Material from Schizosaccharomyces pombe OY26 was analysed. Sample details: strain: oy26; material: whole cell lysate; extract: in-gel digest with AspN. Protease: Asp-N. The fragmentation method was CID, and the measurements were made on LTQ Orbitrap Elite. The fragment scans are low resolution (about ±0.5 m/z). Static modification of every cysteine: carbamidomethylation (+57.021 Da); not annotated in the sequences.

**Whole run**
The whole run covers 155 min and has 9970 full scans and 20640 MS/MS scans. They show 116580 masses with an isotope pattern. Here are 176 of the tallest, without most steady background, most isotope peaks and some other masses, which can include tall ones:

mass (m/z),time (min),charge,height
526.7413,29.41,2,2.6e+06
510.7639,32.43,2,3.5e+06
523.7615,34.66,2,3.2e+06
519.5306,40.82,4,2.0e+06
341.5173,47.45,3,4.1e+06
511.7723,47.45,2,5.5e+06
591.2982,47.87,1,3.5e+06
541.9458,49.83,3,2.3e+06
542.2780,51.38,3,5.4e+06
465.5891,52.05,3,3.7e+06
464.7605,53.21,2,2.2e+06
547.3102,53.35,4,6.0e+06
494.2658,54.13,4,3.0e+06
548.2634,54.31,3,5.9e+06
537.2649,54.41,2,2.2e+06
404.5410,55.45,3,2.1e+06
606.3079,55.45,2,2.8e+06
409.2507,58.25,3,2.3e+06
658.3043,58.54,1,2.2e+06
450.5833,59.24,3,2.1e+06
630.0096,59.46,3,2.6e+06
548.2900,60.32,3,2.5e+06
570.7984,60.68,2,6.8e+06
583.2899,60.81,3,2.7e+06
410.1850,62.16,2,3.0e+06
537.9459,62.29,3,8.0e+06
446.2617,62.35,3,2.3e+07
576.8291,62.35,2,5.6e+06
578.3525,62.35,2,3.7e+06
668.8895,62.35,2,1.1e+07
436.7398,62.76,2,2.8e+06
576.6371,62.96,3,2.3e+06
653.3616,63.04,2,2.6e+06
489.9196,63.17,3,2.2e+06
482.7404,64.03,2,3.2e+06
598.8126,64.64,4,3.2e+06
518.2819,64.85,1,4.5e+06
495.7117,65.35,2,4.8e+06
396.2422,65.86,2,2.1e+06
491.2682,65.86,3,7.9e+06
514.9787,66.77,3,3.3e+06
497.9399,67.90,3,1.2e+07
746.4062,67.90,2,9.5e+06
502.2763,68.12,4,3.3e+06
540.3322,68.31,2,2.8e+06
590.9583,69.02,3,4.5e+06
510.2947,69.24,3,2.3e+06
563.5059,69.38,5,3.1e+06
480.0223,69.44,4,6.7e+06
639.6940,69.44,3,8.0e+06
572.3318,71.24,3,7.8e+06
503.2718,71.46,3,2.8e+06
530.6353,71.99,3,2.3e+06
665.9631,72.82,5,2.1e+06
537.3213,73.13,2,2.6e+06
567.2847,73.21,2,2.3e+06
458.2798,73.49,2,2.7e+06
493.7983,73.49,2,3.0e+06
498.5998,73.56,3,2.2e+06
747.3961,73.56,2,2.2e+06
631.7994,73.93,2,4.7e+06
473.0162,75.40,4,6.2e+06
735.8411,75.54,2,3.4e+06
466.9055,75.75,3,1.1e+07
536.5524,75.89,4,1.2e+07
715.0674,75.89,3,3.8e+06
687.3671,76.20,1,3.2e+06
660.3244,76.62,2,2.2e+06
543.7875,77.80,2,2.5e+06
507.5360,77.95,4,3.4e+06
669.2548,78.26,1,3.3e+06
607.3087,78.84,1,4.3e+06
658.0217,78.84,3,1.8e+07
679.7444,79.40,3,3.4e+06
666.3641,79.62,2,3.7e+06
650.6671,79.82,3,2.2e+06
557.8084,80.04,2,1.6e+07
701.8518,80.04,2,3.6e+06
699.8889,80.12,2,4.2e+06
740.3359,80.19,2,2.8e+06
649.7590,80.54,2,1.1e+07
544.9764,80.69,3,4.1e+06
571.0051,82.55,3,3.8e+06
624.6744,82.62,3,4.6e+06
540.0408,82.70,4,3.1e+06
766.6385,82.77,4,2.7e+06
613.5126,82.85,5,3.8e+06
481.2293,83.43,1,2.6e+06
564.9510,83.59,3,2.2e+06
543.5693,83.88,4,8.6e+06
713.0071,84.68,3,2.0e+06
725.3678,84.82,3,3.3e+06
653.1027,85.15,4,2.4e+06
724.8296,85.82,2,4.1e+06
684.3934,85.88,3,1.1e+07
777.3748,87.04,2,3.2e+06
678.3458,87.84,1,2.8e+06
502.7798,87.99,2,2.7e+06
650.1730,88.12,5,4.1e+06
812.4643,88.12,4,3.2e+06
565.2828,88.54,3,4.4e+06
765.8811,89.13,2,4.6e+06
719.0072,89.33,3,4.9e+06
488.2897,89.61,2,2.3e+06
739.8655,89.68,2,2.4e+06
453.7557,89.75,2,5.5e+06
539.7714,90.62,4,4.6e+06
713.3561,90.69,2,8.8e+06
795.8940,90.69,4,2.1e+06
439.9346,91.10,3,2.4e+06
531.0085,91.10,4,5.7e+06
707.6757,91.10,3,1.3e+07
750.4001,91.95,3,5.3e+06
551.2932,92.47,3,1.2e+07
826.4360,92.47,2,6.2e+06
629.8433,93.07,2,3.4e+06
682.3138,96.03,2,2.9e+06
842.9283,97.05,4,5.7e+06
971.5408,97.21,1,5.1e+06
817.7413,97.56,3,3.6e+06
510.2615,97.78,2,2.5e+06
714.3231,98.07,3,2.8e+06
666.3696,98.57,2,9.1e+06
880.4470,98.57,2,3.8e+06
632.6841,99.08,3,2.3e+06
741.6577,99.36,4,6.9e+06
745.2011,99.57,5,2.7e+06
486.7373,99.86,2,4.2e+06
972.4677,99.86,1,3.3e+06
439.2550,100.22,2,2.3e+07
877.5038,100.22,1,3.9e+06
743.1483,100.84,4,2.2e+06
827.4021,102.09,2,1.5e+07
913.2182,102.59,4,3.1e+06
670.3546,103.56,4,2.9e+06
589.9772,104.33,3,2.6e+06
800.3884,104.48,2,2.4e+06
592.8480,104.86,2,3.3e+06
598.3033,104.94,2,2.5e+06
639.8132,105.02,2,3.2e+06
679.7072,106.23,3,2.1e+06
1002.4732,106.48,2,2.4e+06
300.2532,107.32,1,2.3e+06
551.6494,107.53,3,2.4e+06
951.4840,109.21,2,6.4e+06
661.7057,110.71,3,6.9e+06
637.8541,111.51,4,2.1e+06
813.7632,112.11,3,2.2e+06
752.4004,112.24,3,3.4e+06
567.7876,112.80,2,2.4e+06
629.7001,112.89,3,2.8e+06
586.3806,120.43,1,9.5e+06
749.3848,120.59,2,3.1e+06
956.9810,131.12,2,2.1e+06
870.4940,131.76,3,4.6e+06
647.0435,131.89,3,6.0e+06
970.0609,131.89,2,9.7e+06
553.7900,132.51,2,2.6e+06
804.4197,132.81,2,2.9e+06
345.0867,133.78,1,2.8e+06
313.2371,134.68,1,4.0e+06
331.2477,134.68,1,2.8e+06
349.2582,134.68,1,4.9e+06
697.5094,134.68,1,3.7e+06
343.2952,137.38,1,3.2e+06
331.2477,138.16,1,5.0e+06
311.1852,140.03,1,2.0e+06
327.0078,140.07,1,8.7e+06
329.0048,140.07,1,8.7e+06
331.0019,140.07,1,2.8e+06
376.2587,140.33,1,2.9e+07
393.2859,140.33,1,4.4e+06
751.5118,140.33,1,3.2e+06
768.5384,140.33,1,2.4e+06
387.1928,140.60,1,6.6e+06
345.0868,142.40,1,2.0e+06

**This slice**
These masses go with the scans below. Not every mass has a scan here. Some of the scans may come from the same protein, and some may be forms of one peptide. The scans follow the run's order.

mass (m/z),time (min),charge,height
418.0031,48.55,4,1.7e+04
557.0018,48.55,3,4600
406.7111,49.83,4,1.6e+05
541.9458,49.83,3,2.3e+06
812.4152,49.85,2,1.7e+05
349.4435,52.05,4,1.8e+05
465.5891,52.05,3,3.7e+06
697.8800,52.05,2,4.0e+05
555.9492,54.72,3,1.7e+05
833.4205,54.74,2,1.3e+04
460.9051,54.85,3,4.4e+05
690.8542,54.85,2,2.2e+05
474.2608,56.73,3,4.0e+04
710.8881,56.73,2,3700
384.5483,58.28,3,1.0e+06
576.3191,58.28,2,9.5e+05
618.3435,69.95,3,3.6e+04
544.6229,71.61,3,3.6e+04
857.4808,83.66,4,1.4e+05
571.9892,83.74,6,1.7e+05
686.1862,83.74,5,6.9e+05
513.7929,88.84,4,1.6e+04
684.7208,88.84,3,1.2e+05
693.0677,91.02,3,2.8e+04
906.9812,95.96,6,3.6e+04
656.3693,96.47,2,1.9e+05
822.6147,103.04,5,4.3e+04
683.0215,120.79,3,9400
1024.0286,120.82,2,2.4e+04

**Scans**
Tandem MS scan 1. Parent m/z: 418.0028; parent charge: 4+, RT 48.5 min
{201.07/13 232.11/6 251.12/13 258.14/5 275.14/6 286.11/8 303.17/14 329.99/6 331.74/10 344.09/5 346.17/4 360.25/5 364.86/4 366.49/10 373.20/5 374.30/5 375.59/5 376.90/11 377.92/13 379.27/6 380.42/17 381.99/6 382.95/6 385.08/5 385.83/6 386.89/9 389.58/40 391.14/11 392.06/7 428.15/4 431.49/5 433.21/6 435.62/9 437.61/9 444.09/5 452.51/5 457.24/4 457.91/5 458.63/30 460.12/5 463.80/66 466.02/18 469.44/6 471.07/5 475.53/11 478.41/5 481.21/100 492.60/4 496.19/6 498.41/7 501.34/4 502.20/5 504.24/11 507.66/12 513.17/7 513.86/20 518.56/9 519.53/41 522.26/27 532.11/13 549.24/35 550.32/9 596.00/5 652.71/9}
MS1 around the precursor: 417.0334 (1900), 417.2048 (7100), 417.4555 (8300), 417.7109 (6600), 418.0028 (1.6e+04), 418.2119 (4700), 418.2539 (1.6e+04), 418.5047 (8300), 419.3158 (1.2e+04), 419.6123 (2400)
Peptide call: DIHLKKRGLNKSFI
Conf.: probable
Not ruled out: -
Protein: Nucleoporin nup61 (nup61, Q9USL4)
What each peak is:
| m/z | ion |
|---|---|
| 201.07 | a2 |
| 389.58 | y7++ |
| 435.62 | y11+++ or b11+++ |
| 466.02 | b8-H2O++ |
| 481.21 | y12+++ |
| 532.11 | y9++ |
| 652.71 | y11++ or b11++ |

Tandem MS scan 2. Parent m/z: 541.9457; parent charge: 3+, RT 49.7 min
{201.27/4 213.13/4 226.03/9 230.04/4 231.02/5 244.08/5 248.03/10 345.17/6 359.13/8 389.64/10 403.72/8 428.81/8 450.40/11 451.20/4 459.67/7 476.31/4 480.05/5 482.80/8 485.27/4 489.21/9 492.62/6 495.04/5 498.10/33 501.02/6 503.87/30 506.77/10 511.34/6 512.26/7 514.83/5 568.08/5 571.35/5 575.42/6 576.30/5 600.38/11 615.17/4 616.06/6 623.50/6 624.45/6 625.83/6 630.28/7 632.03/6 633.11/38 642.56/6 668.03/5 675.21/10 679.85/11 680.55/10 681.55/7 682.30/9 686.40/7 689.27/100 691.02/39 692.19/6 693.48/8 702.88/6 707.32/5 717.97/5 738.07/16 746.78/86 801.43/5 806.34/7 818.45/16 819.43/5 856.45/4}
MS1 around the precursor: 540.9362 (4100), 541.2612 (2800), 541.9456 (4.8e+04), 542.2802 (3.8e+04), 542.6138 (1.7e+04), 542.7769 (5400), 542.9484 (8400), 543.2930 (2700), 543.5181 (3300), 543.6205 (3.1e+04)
Peptide call: DKDGKYVSKELIDN
Conf.: confident
Not ruled out: -
Protein: Phosphoglycerate mutase (gpm1, P36623)
What each peak is:
| m/z | ion |
|---|---|
| 226.03 | b2-H2O |
| 230.04 | y2-H2O |
| 244.08 | b2 |
| 248.03 | y2 |
| 359.13 | b3 |
| 403.72 | b7++ or y10+++ |
| 450.40 | y8-H2O++ |
| 498.10 | b13+++ |
| 503.87 | y13+++ |
| 511.34 | b9++ |
| 633.11 | y11++ |
| 679.85 | b12-H2O++ |
| 689.27 | b12++ or b6-H2O |
| 691.02 | y12++ |
| 707.32 | b6 |
| 746.78 | b13++ |
| 806.34 | b7 |
| 818.45 | y7 |
| 819.43 | y7 isotope |

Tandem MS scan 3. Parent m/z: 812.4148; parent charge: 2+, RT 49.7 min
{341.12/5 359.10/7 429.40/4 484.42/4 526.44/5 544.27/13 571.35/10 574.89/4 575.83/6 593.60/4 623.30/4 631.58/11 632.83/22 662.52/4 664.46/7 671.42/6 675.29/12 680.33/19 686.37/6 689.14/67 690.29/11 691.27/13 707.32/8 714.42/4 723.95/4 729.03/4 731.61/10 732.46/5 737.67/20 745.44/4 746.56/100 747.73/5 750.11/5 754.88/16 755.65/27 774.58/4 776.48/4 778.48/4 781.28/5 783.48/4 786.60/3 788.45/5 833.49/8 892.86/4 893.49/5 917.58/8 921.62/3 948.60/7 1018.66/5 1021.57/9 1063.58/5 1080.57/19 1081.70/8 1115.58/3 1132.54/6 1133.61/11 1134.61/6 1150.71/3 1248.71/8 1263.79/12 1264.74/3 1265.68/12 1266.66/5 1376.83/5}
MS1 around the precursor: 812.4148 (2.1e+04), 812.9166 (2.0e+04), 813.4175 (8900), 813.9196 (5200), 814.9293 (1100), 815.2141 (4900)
Same neutral mass as scan 2, at another charge and at about the same time. The peaks in common include that scan's b3, b6, b13++ and y12++.
Peptide call: DKDGKYVSKELIDN
Conf.: confident
Not ruled out: -
Protein: Phosphoglycerate mutase (gpm1, P36623)
What each peak is:
| m/z | ion |
|---|---|
| 341.12 | b3-H2O |
| 359.10 | b3 |
| 544.27 | b5 |
| 689.14 | b12++ |
| 691.27 | y12++ |
| 707.32 | b6 |
| 714.42 | y6-NH3 |
| 731.61 | y6 |
| 732.46 | y6 isotope |
| 746.56 | b13++ |
| 754.88 | y13++ |
| 778.48 | a7 |
| 788.45 | b7-H2O |
| 893.49 | b8 |
| 917.58 | y8 |
| 1021.57 | b9 |
| 1063.58 | y9-NH3 |
| 1080.57 | y9 |
| 1081.70 | y9 isotope |
| 1132.54 | b10-H2O |
| 1133.61 | b10-NH3 |
| 1134.61 | b10-NH3 isotope |
| 1150.71 | b10 |
| 1248.71 | y11-NH3 |
| 1263.79 | b11 |
| 1264.74 | b11 isotope |
| 1265.68 | y11 |
| 1266.66 | y11 isotope |
| 1376.83 | b12 |

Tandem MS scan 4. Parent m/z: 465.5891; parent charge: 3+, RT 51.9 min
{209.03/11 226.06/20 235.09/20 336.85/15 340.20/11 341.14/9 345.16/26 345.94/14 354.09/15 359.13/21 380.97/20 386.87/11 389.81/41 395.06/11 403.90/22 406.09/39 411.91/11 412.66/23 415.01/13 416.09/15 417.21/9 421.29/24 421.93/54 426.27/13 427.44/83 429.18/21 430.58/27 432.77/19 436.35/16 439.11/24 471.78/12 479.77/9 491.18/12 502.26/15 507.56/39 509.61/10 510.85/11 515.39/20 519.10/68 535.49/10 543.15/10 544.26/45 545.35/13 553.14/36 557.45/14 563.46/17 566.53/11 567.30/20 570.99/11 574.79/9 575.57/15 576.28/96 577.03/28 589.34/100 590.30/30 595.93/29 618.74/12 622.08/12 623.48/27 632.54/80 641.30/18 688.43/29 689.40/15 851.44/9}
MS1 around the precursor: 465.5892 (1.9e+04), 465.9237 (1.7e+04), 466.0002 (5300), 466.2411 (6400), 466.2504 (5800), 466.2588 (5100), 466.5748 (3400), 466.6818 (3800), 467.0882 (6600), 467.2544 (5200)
Compared with scan 3, the neutral mass is about 229.07 Da lighter. Shared peaks include that scan's b3 and b5. Shifted by that mass: scan 3's y6 to 502.26 (y4 here), y8 to 688.43 (y6 here), y9 to 851.44 (y7 here).
Peptide call: DKDGKYVSKELI
Conf.: confident
Not ruled out: -
Protein: Phosphoglycerate mutase (gpm1, P36623)
What each peak is:
| m/z | ion |
|---|---|
| 226.06 | b2-H2O |
| 354.09 | b6++ |
| 359.13 | b3 |
| 403.90 | b7++ |
| 416.09 | b4 |
| 421.93 | b11+++ |
| 426.27 | y7++ |
| 427.44 | y11+++ |
| 502.26 | y4 |
| 519.10 | y9++ |
| 544.26 | b5 |
| 545.35 | b5 isotope |
| 576.28 | y10++ or b10++ |
| 589.34 | y5 |
| 590.30 | y5 isotope |
| 632.54 | b11++ |
| 688.43 | y6 |
| 689.40 | y6 isotope |
| 851.44 | y7 |

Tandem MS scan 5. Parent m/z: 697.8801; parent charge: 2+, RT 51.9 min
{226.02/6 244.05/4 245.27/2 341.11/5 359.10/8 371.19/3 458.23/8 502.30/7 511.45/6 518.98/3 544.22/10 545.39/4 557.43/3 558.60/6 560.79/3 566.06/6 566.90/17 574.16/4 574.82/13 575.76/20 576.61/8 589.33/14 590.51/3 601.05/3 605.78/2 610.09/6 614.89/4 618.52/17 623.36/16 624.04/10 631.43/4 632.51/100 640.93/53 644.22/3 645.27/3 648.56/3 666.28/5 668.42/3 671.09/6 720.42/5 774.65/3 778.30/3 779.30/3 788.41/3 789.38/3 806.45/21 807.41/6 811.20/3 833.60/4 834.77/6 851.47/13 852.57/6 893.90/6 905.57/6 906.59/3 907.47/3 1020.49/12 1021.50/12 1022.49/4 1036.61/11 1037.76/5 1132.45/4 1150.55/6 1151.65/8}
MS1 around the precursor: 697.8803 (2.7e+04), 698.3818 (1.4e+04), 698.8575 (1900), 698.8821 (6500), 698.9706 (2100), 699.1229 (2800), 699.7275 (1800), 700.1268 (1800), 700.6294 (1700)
The same neutral mass as scan 4, in a different charge state and at about the same time. Shared peaks include that scan's b3, b5, b11++, y4, y5 and y7.
Peptide call: DKDGKYVSKELI
Conf.: confident
Not ruled out: -
Protein: Phosphoglycerate mutase (gpm1, P36623)
What each peak is:
| m/z | ion |
|---|---|
| 226.02 | b2-H2O |
| 244.05 | b2 |
| 341.11 | b3-H2O |
| 359.10 | b3 |
| 502.30 | y4 |
| 544.22 | b5 |
| 545.39 | b5 isotope |
| 566.90 | b10-H2O++ |
| 575.76 | b10++ |
| 589.33 | y5 |
| 590.51 | y5 isotope |
| 623.36 | b11-H2O++ |
| 632.51 | b11++ |
| 788.41 | b7-H2O |
| 789.38 | b7-NH3 |
| 806.45 | b7 |
| 807.41 | b7 isotope |
| 851.47 | y7 |
| 852.57 | y7 isotope |
| 1036.61 | y9 |
| 1037.76 | y9 isotope |
| 1132.45 | b10-H2O |
| 1150.55 | b10 |
| 1151.65 | y10 |

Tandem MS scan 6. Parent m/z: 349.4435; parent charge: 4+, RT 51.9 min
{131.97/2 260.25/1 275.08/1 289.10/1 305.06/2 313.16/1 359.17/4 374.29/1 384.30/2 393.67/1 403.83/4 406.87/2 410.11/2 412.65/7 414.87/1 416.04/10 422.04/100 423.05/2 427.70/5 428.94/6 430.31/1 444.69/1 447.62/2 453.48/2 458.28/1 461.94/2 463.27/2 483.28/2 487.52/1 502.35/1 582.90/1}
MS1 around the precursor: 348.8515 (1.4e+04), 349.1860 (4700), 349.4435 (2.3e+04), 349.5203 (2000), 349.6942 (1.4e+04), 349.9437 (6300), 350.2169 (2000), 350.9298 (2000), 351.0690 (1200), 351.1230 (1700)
The same neutral mass as scan 4, in a different charge state and at about the same time. Recurring here: scan 4's b3, b4, b7++ and b11+++.
Peptide call: DKDGKYVSKELI
Conf.: confident
Not ruled out: -
Protein: Phosphoglycerate mutase (gpm1, P36623)
What each peak is:
| m/z | ion |
|---|---|
| 359.17 | b3 |
| 403.83 | b7++ |
| 416.04 | b4 |
| 422.04 | b11+++ |

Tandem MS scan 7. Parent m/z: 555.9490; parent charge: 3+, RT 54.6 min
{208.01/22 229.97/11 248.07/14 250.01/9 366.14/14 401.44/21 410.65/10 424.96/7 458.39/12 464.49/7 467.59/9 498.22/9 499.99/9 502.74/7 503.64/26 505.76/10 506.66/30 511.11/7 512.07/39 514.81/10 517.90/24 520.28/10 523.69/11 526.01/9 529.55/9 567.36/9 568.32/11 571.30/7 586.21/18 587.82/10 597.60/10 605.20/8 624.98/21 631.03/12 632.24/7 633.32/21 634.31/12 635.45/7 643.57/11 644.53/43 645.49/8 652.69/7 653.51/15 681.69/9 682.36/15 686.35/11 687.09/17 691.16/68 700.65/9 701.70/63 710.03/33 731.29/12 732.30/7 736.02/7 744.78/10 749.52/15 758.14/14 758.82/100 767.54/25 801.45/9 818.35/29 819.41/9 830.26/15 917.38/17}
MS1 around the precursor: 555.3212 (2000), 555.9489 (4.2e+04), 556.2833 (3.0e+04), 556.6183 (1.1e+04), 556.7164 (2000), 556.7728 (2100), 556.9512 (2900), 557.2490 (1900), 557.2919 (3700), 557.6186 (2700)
Relative to scan 2, this peptide measures about 42.01 Da heavier. Recurring here: scan 2's y2, y7, y11++ and y12++. Shifted by that mass, divided by the ion's charge: scan 2's b13++ to 767.54, b13+++ to 512.07.
Peptide call: [Acetyl]-DKDGKYVSKELIDN
Conf.: probable
Not ruled out: -
Protein: Phosphoglycerate mutase (gpm1, P36623)
What each peak is:
| m/z | ion |
|---|---|
| 229.97 | y2-H2O or b4++ |
| 248.07 | y2 |
| 424.96 | b7++ |
| 512.07 | b13+++ |
| 568.32 | b5-H2O |
| 586.21 | b5 |
| 605.20 | y10++ |
| 633.32 | y11++ |
| 644.53 | b11-H2O++ |
| 653.51 | b11++ |
| 691.16 | y12++ |
| 710.03 | b12++ |
| 731.29 | y6 or b6-H2O |
| 758.82 | b13-H2O++ or b13-NH3++ |
| 767.54 | b13++ |
| 818.35 | y7 |
| 819.41 | y7 isotope |
| 917.38 | y8 |

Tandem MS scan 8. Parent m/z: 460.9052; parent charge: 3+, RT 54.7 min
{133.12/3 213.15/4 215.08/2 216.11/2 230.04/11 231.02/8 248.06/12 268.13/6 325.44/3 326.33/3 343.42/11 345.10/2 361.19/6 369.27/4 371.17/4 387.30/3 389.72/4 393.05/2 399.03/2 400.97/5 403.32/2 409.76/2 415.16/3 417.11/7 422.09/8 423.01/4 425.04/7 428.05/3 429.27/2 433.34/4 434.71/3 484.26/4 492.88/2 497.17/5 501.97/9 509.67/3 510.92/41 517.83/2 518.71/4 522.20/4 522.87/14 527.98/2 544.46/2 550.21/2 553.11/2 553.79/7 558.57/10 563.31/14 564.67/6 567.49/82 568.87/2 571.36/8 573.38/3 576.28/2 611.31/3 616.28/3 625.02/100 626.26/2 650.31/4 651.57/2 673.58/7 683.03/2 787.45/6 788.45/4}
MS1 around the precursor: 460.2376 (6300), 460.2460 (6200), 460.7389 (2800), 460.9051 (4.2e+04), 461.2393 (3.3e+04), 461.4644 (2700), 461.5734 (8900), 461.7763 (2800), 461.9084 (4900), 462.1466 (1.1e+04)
Relative to scan 3, this peptide measures about 243.12 Da lighter. Shifted by that mass, divided by the ion's charge: that scan's b8 to 650.31 (b6 here), b12++ to 567.49 (b10++ here), b13++ to 625.02 (b11++ here).
Peptide call: DGKYVSKELIDN
Conf.: confident
Not ruled out: -
Protein: Phosphoglycerate mutase (gpm1, P36623)
What each peak is:
| m/z | ion |
|---|---|
| 133.12 | y1 |
| 230.04 | y2-H2O |
| 248.06 | y2 |
| 361.19 | y3 |
| 501.97 | b9-H2O++ |
| 510.92 | b9++ |
| 558.57 | b10-H2O++ |
| 563.31 | b5 |
| 567.49 | b10++ |
| 625.02 | b11++ |
| 650.31 | b6 |

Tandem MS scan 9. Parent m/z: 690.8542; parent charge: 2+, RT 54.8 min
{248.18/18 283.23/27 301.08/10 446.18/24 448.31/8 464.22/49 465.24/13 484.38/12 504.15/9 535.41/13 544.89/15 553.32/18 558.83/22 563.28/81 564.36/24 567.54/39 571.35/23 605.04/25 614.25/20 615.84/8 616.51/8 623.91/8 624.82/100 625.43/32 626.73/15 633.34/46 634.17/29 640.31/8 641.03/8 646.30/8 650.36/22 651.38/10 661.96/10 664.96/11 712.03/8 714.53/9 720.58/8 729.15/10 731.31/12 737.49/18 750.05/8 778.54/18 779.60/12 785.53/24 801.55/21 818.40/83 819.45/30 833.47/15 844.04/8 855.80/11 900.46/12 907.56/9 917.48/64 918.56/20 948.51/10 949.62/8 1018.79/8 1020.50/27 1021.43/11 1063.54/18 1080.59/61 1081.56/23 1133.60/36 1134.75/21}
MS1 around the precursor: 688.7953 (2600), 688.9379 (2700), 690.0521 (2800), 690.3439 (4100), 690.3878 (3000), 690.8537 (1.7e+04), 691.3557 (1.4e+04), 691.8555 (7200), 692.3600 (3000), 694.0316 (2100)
The same neutral mass as scan 8, in a different charge state and at about the same time. Shared peaks include that scan's b5, b6, b10++, b11++ and y2.
Peptide call: DGKYVSKELIDN
Conf.: confident
Not ruled out: -
Protein: Phosphoglycerate mutase (gpm1, P36623)
What each peak is:
| m/z | ion |
|---|---|
| 248.18 | y2 |
| 283.23 | b3-H2O |
| 301.08 | b3 |
| 446.18 | b4-H2O |
| 464.22 | b4 |
| 465.24 | b4 isotope |
| 563.28 | b5 |
| 564.36 | b5 isotope |
| 567.54 | b10++ |
| 605.04 | y10++ |
| 624.82 | b11++ |
| 633.34 | y11++ |
| 650.36 | b6 |
| 651.38 | b6 isotope |
| 731.31 | y6 |
| 778.54 | b7 |
| 818.40 | y7 |
| 819.45 | y7 isotope |
| 900.46 | y8-NH3 |
| 907.56 | b8 |
| 917.48 | y8 |
| 918.56 | y8 isotope |
| 1020.50 | b9 |
| 1021.43 | b9 isotope |
| 1063.54 | y9-NH3 |
| 1080.59 | y9 |
| 1081.56 | y9 isotope |
| 1133.60 | b10 |
| 1134.75 | b10 isotope |

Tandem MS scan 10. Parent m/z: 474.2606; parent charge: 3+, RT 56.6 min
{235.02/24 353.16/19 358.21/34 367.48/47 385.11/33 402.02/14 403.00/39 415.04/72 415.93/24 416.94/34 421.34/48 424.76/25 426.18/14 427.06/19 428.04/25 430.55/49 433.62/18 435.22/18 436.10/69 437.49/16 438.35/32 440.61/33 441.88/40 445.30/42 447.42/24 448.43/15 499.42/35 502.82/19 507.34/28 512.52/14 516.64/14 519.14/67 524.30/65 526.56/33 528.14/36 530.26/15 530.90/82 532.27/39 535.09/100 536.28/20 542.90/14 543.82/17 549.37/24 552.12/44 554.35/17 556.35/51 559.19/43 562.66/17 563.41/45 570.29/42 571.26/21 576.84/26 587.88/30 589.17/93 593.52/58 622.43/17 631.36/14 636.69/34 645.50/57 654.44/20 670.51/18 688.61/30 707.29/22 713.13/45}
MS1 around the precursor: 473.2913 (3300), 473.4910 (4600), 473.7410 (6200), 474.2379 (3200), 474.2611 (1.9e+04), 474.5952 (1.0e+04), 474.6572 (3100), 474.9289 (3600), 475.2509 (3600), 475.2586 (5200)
Relative to scan 5, the neutral mass is about 26.01 Da heavier. Recurring here: scan 5's y5. Shifted by that mass, divided by the ion's charge: that scan's b3 to 385.11, b5 to 570.29, b11++ to 645.50.
Peptide call: [Delta:H(2)C(2)]-DKDGKYVSKELI
Conf.: probable
Not ruled out: -
Protein: Phosphoglycerate mutase (gpm1, P36623)
What each peak is:
| m/z | ion |
|---|---|
| 385.11 | b3 |
| 426.18 | y7++ |
| 519.14 | y9++ |
| 524.30 | b9++ |
| 570.29 | b5 |
| 589.17 | y5 |
| 645.50 | b11++ |

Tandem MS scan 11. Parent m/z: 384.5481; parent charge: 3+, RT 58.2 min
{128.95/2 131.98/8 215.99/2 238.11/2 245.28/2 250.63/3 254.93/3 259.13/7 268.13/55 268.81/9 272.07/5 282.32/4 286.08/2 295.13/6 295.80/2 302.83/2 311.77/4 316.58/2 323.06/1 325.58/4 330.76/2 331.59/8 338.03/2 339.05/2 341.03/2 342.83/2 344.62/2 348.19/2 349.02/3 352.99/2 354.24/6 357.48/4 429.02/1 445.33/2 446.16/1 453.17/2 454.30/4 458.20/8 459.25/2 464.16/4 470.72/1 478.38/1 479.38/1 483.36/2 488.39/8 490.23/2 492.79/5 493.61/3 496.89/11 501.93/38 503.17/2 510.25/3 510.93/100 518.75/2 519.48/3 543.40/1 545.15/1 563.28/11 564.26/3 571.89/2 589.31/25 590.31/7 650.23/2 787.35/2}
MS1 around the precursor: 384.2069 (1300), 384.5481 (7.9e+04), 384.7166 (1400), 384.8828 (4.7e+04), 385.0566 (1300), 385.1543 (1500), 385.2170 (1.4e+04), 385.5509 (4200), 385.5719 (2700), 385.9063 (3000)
Relative to scan 8, this peptide measures about 229.07 Da lighter. Shared peaks include scan 8's b5, b6 and b9++. Moved by the same mass: that scan's y3 to 131.98 (y1 here).
Peptide call: DGKYVSKELI
Conf.: confident
Not ruled out: -
Protein: Phosphoglycerate mutase (gpm1, P36623)
What each peak is:
| m/z | ion |
|---|---|
| 131.98 | y1 |
| 295.13 | y5++ |
| 325.58 | b6++ |
| 344.62 | y6++ |
| 454.30 | b8++ |
| 464.16 | b4 |
| 501.93 | b9-H2O++ |
| 510.93 | b9++ |
| 518.75 | y9++ |
| 563.28 | b5 |
| 564.26 | b5 isotope |
| 589.31 | y5 |
| 590.31 | y5 isotope |
| 650.23 | b6 |

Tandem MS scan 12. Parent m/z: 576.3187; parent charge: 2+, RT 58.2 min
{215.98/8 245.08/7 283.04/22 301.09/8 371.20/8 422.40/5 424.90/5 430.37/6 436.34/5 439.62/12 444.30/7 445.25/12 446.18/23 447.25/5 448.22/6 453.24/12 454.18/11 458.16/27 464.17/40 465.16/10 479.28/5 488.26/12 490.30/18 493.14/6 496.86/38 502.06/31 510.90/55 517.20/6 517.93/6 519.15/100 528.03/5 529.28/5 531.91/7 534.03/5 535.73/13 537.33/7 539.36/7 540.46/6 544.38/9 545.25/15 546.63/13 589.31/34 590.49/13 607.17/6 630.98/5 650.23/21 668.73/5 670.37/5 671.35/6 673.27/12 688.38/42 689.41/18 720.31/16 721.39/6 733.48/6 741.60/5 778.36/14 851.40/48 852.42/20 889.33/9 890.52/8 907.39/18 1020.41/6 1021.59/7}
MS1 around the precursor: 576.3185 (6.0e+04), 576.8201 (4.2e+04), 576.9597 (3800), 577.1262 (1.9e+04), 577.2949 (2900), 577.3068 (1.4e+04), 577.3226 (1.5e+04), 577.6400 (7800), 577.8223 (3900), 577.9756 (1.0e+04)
Same neutral mass as scan 11, in a different charge state and at about the same time. Recurring here: scan 11's b4, b6, b9++, y5 and y9++.
Peptide call: DGKYVSKELI
Conf.: confident
Not ruled out: -
Protein: Phosphoglycerate mutase (gpm1, P36623)
What each peak is:
| m/z | ion |
|---|---|
| 245.08 | y2 |
| 283.04 | b3-H2O |
| 301.09 | b3 |
| 446.18 | b4-H2O |
| 464.17 | b4 |
| 465.16 | b4 isotope |
| 490.30 | y8++ |
| 510.90 | b9++ |
| 519.15 | y9++ |
| 545.25 | b5-H2O |
| 589.31 | y5 |
| 590.49 | y5 isotope |
| 650.23 | b6 |
| 670.37 | y6-H2O |
| 671.35 | y6-NH3 |
| 688.38 | y6 |
| 689.41 | y6 isotope |
| 778.36 | b7 |
| 851.40 | y7 |
| 852.42 | y7 isotope |
| 889.33 | b8-H2O |
| 907.39 | b8 |
| 1020.41 | b9 |

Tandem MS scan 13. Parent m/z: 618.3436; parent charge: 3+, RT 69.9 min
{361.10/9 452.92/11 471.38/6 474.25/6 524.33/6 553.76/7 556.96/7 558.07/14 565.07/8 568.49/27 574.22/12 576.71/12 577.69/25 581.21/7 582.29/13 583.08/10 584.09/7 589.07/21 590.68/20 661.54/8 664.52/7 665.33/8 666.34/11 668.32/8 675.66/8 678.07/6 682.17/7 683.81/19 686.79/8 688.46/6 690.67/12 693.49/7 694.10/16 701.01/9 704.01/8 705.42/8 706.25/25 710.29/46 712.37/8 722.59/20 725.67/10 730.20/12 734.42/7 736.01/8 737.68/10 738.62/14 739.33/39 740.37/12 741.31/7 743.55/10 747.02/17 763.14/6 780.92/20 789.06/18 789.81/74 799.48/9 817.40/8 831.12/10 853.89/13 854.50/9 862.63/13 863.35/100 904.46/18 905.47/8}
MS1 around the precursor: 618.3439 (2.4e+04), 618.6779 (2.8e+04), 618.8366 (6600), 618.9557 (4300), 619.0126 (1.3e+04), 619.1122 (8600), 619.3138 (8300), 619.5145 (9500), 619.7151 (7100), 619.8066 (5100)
Peptide call: KFTFTNPLSSKKLPASS
Conf.: confident
Not ruled out: -
Protein: Nucleoporin nup61 (nup61, Q9USL4)
What each peak is:
| m/z | ion |
|---|---|
| 361.10 | y4 |
| 452.92 | y9++ |
| 474.25 | y5 |
| 524.33 | b4 |
| 558.07 | y11++ |
| 665.33 | y13++ |
| 690.67 | b12++ |
| 712.37 | y7-H2O |
| 739.33 | b6 or y14++ |
| 747.02 | b13++ |
| 789.81 | y15++ |
| 817.40 | y8 |
| 831.12 | b15++ |
| 863.35 | y16++ |
| 904.46 | y9 |
| 905.47 | y9 isotope |

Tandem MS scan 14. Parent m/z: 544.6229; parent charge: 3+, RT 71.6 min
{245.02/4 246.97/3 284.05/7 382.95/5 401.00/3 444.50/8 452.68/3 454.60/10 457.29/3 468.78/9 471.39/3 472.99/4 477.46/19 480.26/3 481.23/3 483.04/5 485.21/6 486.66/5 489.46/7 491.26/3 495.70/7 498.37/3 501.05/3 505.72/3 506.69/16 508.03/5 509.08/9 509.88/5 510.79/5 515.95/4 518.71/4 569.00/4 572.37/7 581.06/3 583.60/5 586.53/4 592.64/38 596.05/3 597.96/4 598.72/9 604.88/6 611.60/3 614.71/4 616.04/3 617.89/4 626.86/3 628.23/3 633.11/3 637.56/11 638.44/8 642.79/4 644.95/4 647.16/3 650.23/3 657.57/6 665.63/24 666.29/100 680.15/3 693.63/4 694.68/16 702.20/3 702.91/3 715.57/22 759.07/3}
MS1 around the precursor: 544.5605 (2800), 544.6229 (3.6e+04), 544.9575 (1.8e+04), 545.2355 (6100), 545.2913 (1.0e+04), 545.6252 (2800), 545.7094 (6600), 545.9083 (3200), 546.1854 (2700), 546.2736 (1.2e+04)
Peptide call: DSVFETRAKIYRF
Conf.: confident
Not ruled out: -
Protein: Nucleoporin nup61 (nup61, Q9USL4)
What each peak is:
| m/z | ion |
|---|---|
| 477.46 | y7++ or y11+++ |
| 485.21 | y3 |
| 506.69 | y12+++ |
| 592.64 | y9++ |
| 666.29 | y10++ |
| 715.57 | y11++ |

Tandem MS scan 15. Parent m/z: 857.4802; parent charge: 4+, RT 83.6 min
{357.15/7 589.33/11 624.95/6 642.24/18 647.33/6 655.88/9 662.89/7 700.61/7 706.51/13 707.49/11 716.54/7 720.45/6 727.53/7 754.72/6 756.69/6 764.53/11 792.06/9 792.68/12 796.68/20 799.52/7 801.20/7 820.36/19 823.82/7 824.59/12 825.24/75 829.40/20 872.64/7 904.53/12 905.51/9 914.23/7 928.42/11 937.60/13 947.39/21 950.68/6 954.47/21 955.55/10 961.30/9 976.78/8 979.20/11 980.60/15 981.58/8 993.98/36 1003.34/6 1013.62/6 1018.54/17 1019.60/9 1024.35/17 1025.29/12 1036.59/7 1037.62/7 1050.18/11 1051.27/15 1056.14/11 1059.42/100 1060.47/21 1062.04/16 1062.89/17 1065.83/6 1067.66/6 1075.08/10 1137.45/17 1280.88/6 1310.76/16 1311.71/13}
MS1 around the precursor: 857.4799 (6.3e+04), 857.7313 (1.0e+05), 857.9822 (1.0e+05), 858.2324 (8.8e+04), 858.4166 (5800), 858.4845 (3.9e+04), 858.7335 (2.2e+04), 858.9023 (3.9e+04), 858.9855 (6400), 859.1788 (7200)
Peptide call: DQIVKRELATGVPIVYHLDKDGKYVSKELI
Conf.: probable
Not ruled out: -
Protein: Phosphoglycerate mutase (gpm1, P36623)
What each peak is:
| m/z | ion |
|---|---|
| 357.15 | b3 |
| 589.33 | y5 |
| 655.88 | b12++ |
| 706.51 | y18+++ |
| 904.53 | y15++ |
| 954.47 | y16++ or a8 |
| 1024.35 | y27+++ |
| 1050.18 | y18-H2O++ |
| 1059.42 | y18++ |
| 1062.04 | y28+++ or b28+++ |
| 1065.83 | b19-H2O++ |
| 1075.08 | b19++ |
| 1137.45 | y20++ |
| 1310.76 | b12 |
| 1311.71 | b12 isotope |

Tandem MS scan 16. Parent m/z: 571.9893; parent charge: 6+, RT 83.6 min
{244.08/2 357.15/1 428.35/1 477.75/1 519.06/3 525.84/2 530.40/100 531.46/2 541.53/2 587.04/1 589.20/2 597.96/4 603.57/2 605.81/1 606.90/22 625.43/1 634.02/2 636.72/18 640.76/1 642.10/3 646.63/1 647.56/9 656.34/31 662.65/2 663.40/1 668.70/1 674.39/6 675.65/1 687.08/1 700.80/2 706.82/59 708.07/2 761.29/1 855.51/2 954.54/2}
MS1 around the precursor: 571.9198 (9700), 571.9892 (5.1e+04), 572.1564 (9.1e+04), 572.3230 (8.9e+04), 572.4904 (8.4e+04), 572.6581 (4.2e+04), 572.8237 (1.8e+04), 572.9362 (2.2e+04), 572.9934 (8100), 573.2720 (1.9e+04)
Peptide call: DQIVKRELATGVPIVYHLDKDGKYVSKELI
Conf.: probable
Not ruled out: -
Protein: Phosphoglycerate mutase (gpm1, P36623)
What each peak is:
| m/z | ion |
|---|---|
| 244.08 | b2 |
| 519.06 | y9++ |
| 603.57 | y15+++ |
| 636.72 | y16+++ |
| 656.34 | b12++ |
| 674.39 | y17+++ |
| 706.82 | y18+++ |

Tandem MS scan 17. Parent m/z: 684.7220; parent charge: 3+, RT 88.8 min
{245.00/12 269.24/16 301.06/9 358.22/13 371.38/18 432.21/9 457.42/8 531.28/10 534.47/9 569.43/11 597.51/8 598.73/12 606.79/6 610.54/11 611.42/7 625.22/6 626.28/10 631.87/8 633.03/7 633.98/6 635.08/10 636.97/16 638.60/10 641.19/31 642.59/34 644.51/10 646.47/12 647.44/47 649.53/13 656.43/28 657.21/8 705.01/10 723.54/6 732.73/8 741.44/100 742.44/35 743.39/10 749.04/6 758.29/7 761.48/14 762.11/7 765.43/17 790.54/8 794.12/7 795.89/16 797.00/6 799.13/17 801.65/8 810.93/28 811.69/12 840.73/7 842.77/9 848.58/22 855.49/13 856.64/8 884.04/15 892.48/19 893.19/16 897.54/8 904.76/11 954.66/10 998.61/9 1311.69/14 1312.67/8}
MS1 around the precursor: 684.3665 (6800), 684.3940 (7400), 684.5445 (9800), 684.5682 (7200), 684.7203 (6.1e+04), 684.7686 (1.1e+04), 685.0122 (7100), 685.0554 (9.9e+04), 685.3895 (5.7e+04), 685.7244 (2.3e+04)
Peptide call: DQ[Deamidated]IVKRELATGVPIVYHL
Conf.: unlikely
Not ruled out: -
Protein: Phosphoglycerate mutase (gpm1, P36623), if the peptide is right
What each peak is:
| m/z | ion |
|---|---|
| 245.00 | b2 |
| 269.24 | y2 |
| 358.22 | b3 |
| 371.38 | b6++ or y6++ |
| 432.21 | y3 |
| 457.42 | b4 |
| 531.28 | y4 |
| 569.43 | b10-H2O++ |
| 606.79 | b11++ |
| 641.19 | b17+++ |
| 644.51 | y5 |
| 646.47 | y17+++ |
| 647.44 | b12-H2O++ or y12-H2O++ |
| 656.43 | y12++ or b12++ |
| 705.01 | b13++ |
| 741.44 | y6 or b6 |
| 761.48 | b14++ |
| 810.93 | b15++ |
| 892.48 | b16++ |
| 897.54 | y8 |
| 904.76 | y16++ |
| 998.61 | y9 |
| 1311.69 | y12 or b12 |

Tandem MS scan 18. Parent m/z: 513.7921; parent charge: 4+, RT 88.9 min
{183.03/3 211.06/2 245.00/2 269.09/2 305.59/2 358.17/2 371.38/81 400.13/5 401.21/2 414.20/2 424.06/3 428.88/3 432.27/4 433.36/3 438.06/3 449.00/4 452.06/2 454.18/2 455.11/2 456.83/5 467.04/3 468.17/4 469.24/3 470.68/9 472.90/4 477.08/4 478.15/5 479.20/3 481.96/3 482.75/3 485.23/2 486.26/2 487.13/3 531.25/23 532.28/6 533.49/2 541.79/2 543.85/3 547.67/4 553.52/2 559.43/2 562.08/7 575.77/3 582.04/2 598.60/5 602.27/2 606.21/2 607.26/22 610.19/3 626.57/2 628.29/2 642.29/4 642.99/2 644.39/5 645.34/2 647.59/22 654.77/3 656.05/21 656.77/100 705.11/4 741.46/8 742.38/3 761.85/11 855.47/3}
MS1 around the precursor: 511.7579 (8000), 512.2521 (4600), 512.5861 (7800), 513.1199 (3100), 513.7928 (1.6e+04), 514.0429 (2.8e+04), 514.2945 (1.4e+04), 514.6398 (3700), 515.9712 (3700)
Peptide call: DQ[Deamidated]IVKRELATGVPIVYHL
Conf.: probable
Not ruled out: -
Protein: Phosphoglycerate mutase (gpm1, P36623)
What each peak is:
| m/z | ion |
|---|---|
| 245.00 | b2 |
| 269.09 | y2 |
| 358.17 | b3 |
| 371.38 | b6++ or y6++ |
| 414.20 | y3-H2O |
| 432.27 | y3 |
| 470.68 | b13+++ |
| 531.25 | y4 |
| 532.28 | y4 isotope |
| 607.26 | b11++ |
| 644.39 | y5 |
| 645.34 | y5 isotope |
| 647.59 | b12-H2O++ or y12-H2O++ |
| 656.05 | y12++ or b12++ |
| 761.85 | b14++ |

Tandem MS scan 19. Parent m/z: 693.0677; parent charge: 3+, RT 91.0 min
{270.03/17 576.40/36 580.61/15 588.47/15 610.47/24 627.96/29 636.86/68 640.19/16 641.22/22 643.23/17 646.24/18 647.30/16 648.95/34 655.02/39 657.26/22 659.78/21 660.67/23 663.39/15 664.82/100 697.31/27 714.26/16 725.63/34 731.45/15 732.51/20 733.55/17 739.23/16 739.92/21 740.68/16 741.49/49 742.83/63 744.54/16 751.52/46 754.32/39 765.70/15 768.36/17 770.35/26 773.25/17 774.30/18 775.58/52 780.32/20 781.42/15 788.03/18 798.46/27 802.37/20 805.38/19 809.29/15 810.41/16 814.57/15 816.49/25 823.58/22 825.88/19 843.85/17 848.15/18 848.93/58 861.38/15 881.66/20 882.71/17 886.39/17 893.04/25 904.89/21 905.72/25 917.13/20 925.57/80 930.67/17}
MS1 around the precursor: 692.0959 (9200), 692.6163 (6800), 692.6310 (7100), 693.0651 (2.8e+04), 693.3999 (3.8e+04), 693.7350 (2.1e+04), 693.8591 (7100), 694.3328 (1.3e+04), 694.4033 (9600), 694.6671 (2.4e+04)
Peptide call: unidentified

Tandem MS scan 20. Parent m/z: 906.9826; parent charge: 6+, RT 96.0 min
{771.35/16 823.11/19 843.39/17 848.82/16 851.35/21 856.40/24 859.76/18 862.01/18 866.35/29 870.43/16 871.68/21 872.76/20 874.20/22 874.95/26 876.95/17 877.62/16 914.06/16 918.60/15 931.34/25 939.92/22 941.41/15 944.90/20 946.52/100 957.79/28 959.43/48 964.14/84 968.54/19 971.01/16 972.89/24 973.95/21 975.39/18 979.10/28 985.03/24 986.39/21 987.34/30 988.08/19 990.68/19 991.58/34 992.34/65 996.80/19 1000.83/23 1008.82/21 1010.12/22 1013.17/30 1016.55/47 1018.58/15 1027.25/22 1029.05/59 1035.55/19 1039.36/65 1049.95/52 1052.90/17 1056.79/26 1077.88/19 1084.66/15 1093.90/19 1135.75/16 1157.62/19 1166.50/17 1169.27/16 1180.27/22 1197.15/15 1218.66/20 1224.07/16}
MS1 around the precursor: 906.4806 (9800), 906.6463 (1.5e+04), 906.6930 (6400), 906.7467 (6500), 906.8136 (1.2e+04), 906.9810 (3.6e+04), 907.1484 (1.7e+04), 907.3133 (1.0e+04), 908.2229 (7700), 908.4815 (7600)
Peptide call: none found

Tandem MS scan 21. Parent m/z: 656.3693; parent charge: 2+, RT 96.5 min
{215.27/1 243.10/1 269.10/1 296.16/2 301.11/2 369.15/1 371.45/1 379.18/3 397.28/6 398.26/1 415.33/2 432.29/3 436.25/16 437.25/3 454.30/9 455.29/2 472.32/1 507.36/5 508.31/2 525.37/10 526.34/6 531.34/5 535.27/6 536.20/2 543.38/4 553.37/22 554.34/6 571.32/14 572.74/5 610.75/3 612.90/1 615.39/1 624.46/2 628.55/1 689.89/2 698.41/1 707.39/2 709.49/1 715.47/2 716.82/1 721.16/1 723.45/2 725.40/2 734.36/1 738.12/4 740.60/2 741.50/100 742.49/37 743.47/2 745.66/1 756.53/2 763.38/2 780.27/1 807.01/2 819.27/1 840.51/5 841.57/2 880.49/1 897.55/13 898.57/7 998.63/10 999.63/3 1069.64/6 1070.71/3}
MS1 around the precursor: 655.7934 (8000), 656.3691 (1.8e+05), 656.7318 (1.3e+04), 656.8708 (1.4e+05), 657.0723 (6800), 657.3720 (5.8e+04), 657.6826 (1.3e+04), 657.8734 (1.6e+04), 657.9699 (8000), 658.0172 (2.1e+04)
Peptide call: ELATGVPIVYHL
Conf.: confident
Not ruled out: -
Protein: Phosphoglycerate mutase (gpm1, P36623)
What each peak is:
| m/z | ion |
|---|---|
| 397.28 | b4-H2O |
| 398.26 | b4-H2O isotope |
| 415.33 | b4 |
| 432.29 | y3 |
| 454.30 | b5-H2O |
| 455.29 | b5-H2O isotope |
| 531.34 | y4 |
| 535.27 | y10++ |
| 543.38 | a6 |
| 553.37 | b6-H2O |
| 571.32 | b6 |
| 741.50 | y6 |
| 742.49 | y6 isotope |
| 840.51 | y7 |
| 841.57 | y7 isotope |
| 897.55 | y8 |
| 898.57 | y8 isotope |
| 998.63 | y9 |
| 999.63 | y9 isotope |
| 1069.64 | y10 |
| 1070.71 | y10 isotope |

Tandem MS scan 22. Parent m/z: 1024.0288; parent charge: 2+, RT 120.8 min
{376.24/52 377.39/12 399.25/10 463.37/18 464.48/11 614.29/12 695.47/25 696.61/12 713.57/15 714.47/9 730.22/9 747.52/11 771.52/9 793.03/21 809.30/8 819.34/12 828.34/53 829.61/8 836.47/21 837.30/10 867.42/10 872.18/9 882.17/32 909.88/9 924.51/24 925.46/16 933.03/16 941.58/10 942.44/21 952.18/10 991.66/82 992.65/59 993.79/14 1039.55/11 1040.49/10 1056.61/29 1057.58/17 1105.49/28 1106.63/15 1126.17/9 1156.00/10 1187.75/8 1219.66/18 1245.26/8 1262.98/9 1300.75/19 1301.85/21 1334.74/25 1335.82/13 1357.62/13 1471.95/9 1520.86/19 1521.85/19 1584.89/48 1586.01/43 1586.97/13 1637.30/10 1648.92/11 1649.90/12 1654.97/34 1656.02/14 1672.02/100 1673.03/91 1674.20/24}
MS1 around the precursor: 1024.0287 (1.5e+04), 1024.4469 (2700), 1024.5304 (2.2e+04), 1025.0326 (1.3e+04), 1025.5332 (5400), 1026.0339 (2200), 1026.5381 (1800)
Peptide call: DAVIKSVDNNPFGNLSPLF
Conf.: confident
Not ruled out: -
Protein: Nucleoporin nup61 (nup61, Q9USL4)
What each peak is:
| m/z | ion |
|---|---|
| 376.24 | y3 |
| 377.39 | y3 isotope |
| 399.25 | b4 |
| 463.37 | y4 |
| 614.29 | b6 |
| 695.47 | b7-H2O |
| 696.61 | b7-H2O isotope |
| 713.57 | b7 |
| 747.52 | y7 |
| 793.03 | b15++ |
| 828.34 | b8 |
| 836.47 | b16++ |
| 924.51 | b9-H2O |
| 925.46 | b9-H2O isotope |
| 941.58 | b18++ |
| 942.44 | b9 |
| 991.66 | y9 |
| 992.65 | y9 isotope |
| 1039.55 | b10-NH3 |
| 1056.61 | b10 |
| 1057.58 | b10 isotope |
| 1219.66 | y11 |
| 1300.75 | b12 |
| 1334.74 | y12 |
| 1335.82 | y12 isotope |
| 1357.62 | b13 |
| 1520.86 | y14 |
| 1521.85 | y14 isotope |
| 1584.89 | b15 |
| 1586.01 | b15 isotope |
| 1648.92 | y15 |
| 1649.90 | y15 isotope |
| 1654.97 | b16-NH3 |
| 1656.02 | b16-NH3 isotope |
| 1672.02 | b16 |
| 1673.03 | b16 isotope |

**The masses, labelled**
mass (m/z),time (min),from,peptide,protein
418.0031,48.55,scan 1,DIHLKKRGLNKSFI,nup61
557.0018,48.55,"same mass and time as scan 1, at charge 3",DIHLKKRGLNKSFI,nup61
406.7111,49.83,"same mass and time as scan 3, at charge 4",DKDGKYVSKELIDN,gpm1
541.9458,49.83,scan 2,DKDGKYVSKELIDN,gpm1
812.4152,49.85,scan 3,DKDGKYVSKELIDN,gpm1
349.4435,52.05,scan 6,DKDGKYVSKELI,gpm1
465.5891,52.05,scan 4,DKDGKYVSKELI,gpm1
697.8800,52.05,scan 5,DKDGKYVSKELI,gpm1
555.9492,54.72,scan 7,[Acetyl]-DKDGKYVSKELIDN,gpm1
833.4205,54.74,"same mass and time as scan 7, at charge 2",[Acetyl]-DKDGKYVSKELIDN,gpm1
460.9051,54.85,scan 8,DGKYVSKELIDN,gpm1
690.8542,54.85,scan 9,DGKYVSKELIDN,gpm1
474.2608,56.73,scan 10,[Delta:H(2)C(2)]-DKDGKYVSKELI,gpm1
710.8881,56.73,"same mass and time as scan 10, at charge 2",[Delta:H(2)C(2)]-DKDGKYVSKELI,gpm1
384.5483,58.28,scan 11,DGKYVSKELI,gpm1
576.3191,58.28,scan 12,DGKYVSKELI,gpm1
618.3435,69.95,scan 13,KFTFTNPLSSKKLPASS,nup61
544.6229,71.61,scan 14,DSVFETRAKIYRF,nup61
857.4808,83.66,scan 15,DQIVKRELATGVPIVYHLDKDGKYVSKELI,gpm1
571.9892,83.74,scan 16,DQIVKRELATGVPIVYHLDKDGKYVSKELI,gpm1
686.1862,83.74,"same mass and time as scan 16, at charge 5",DQIVKRELATGVPIVYHLDKDGKYVSKELI,gpm1
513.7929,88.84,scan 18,DQ[Deamidated]IVKRELATGVPIVYHL,gpm1
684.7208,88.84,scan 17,DQ[Deamidated]IVKRELATGVPIVYHL (only a guess),"gpm1, if the peptide is right"
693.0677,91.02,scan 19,not assigned,-
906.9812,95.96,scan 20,not assigned,-
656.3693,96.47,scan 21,ELATGVPIVYHL,gpm1
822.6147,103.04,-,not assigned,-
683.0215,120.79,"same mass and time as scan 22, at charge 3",DAVIKSVDNNPFGNLSPLF,nup61
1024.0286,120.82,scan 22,DAVIKSVDNNPFGNLSPLF,nup61

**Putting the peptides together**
- Scans 1, 13, 14 and 22: 4 peptides of Nucleoporin nup61 (nup61, Q9USL4). These scans cover residues 91-123, 338-354 and 437-449 of its 549 residues.
- Scans 2, 3, 4, 5, 6, 7, 8, 9, 10, 11, 12, 15, 16, 18 and 21: 7 peptides of Phosphoglycerate mutase (gpm1, P36623). These scans cover residues 180-211 of its 211 residues. Scan 17 may belong here too.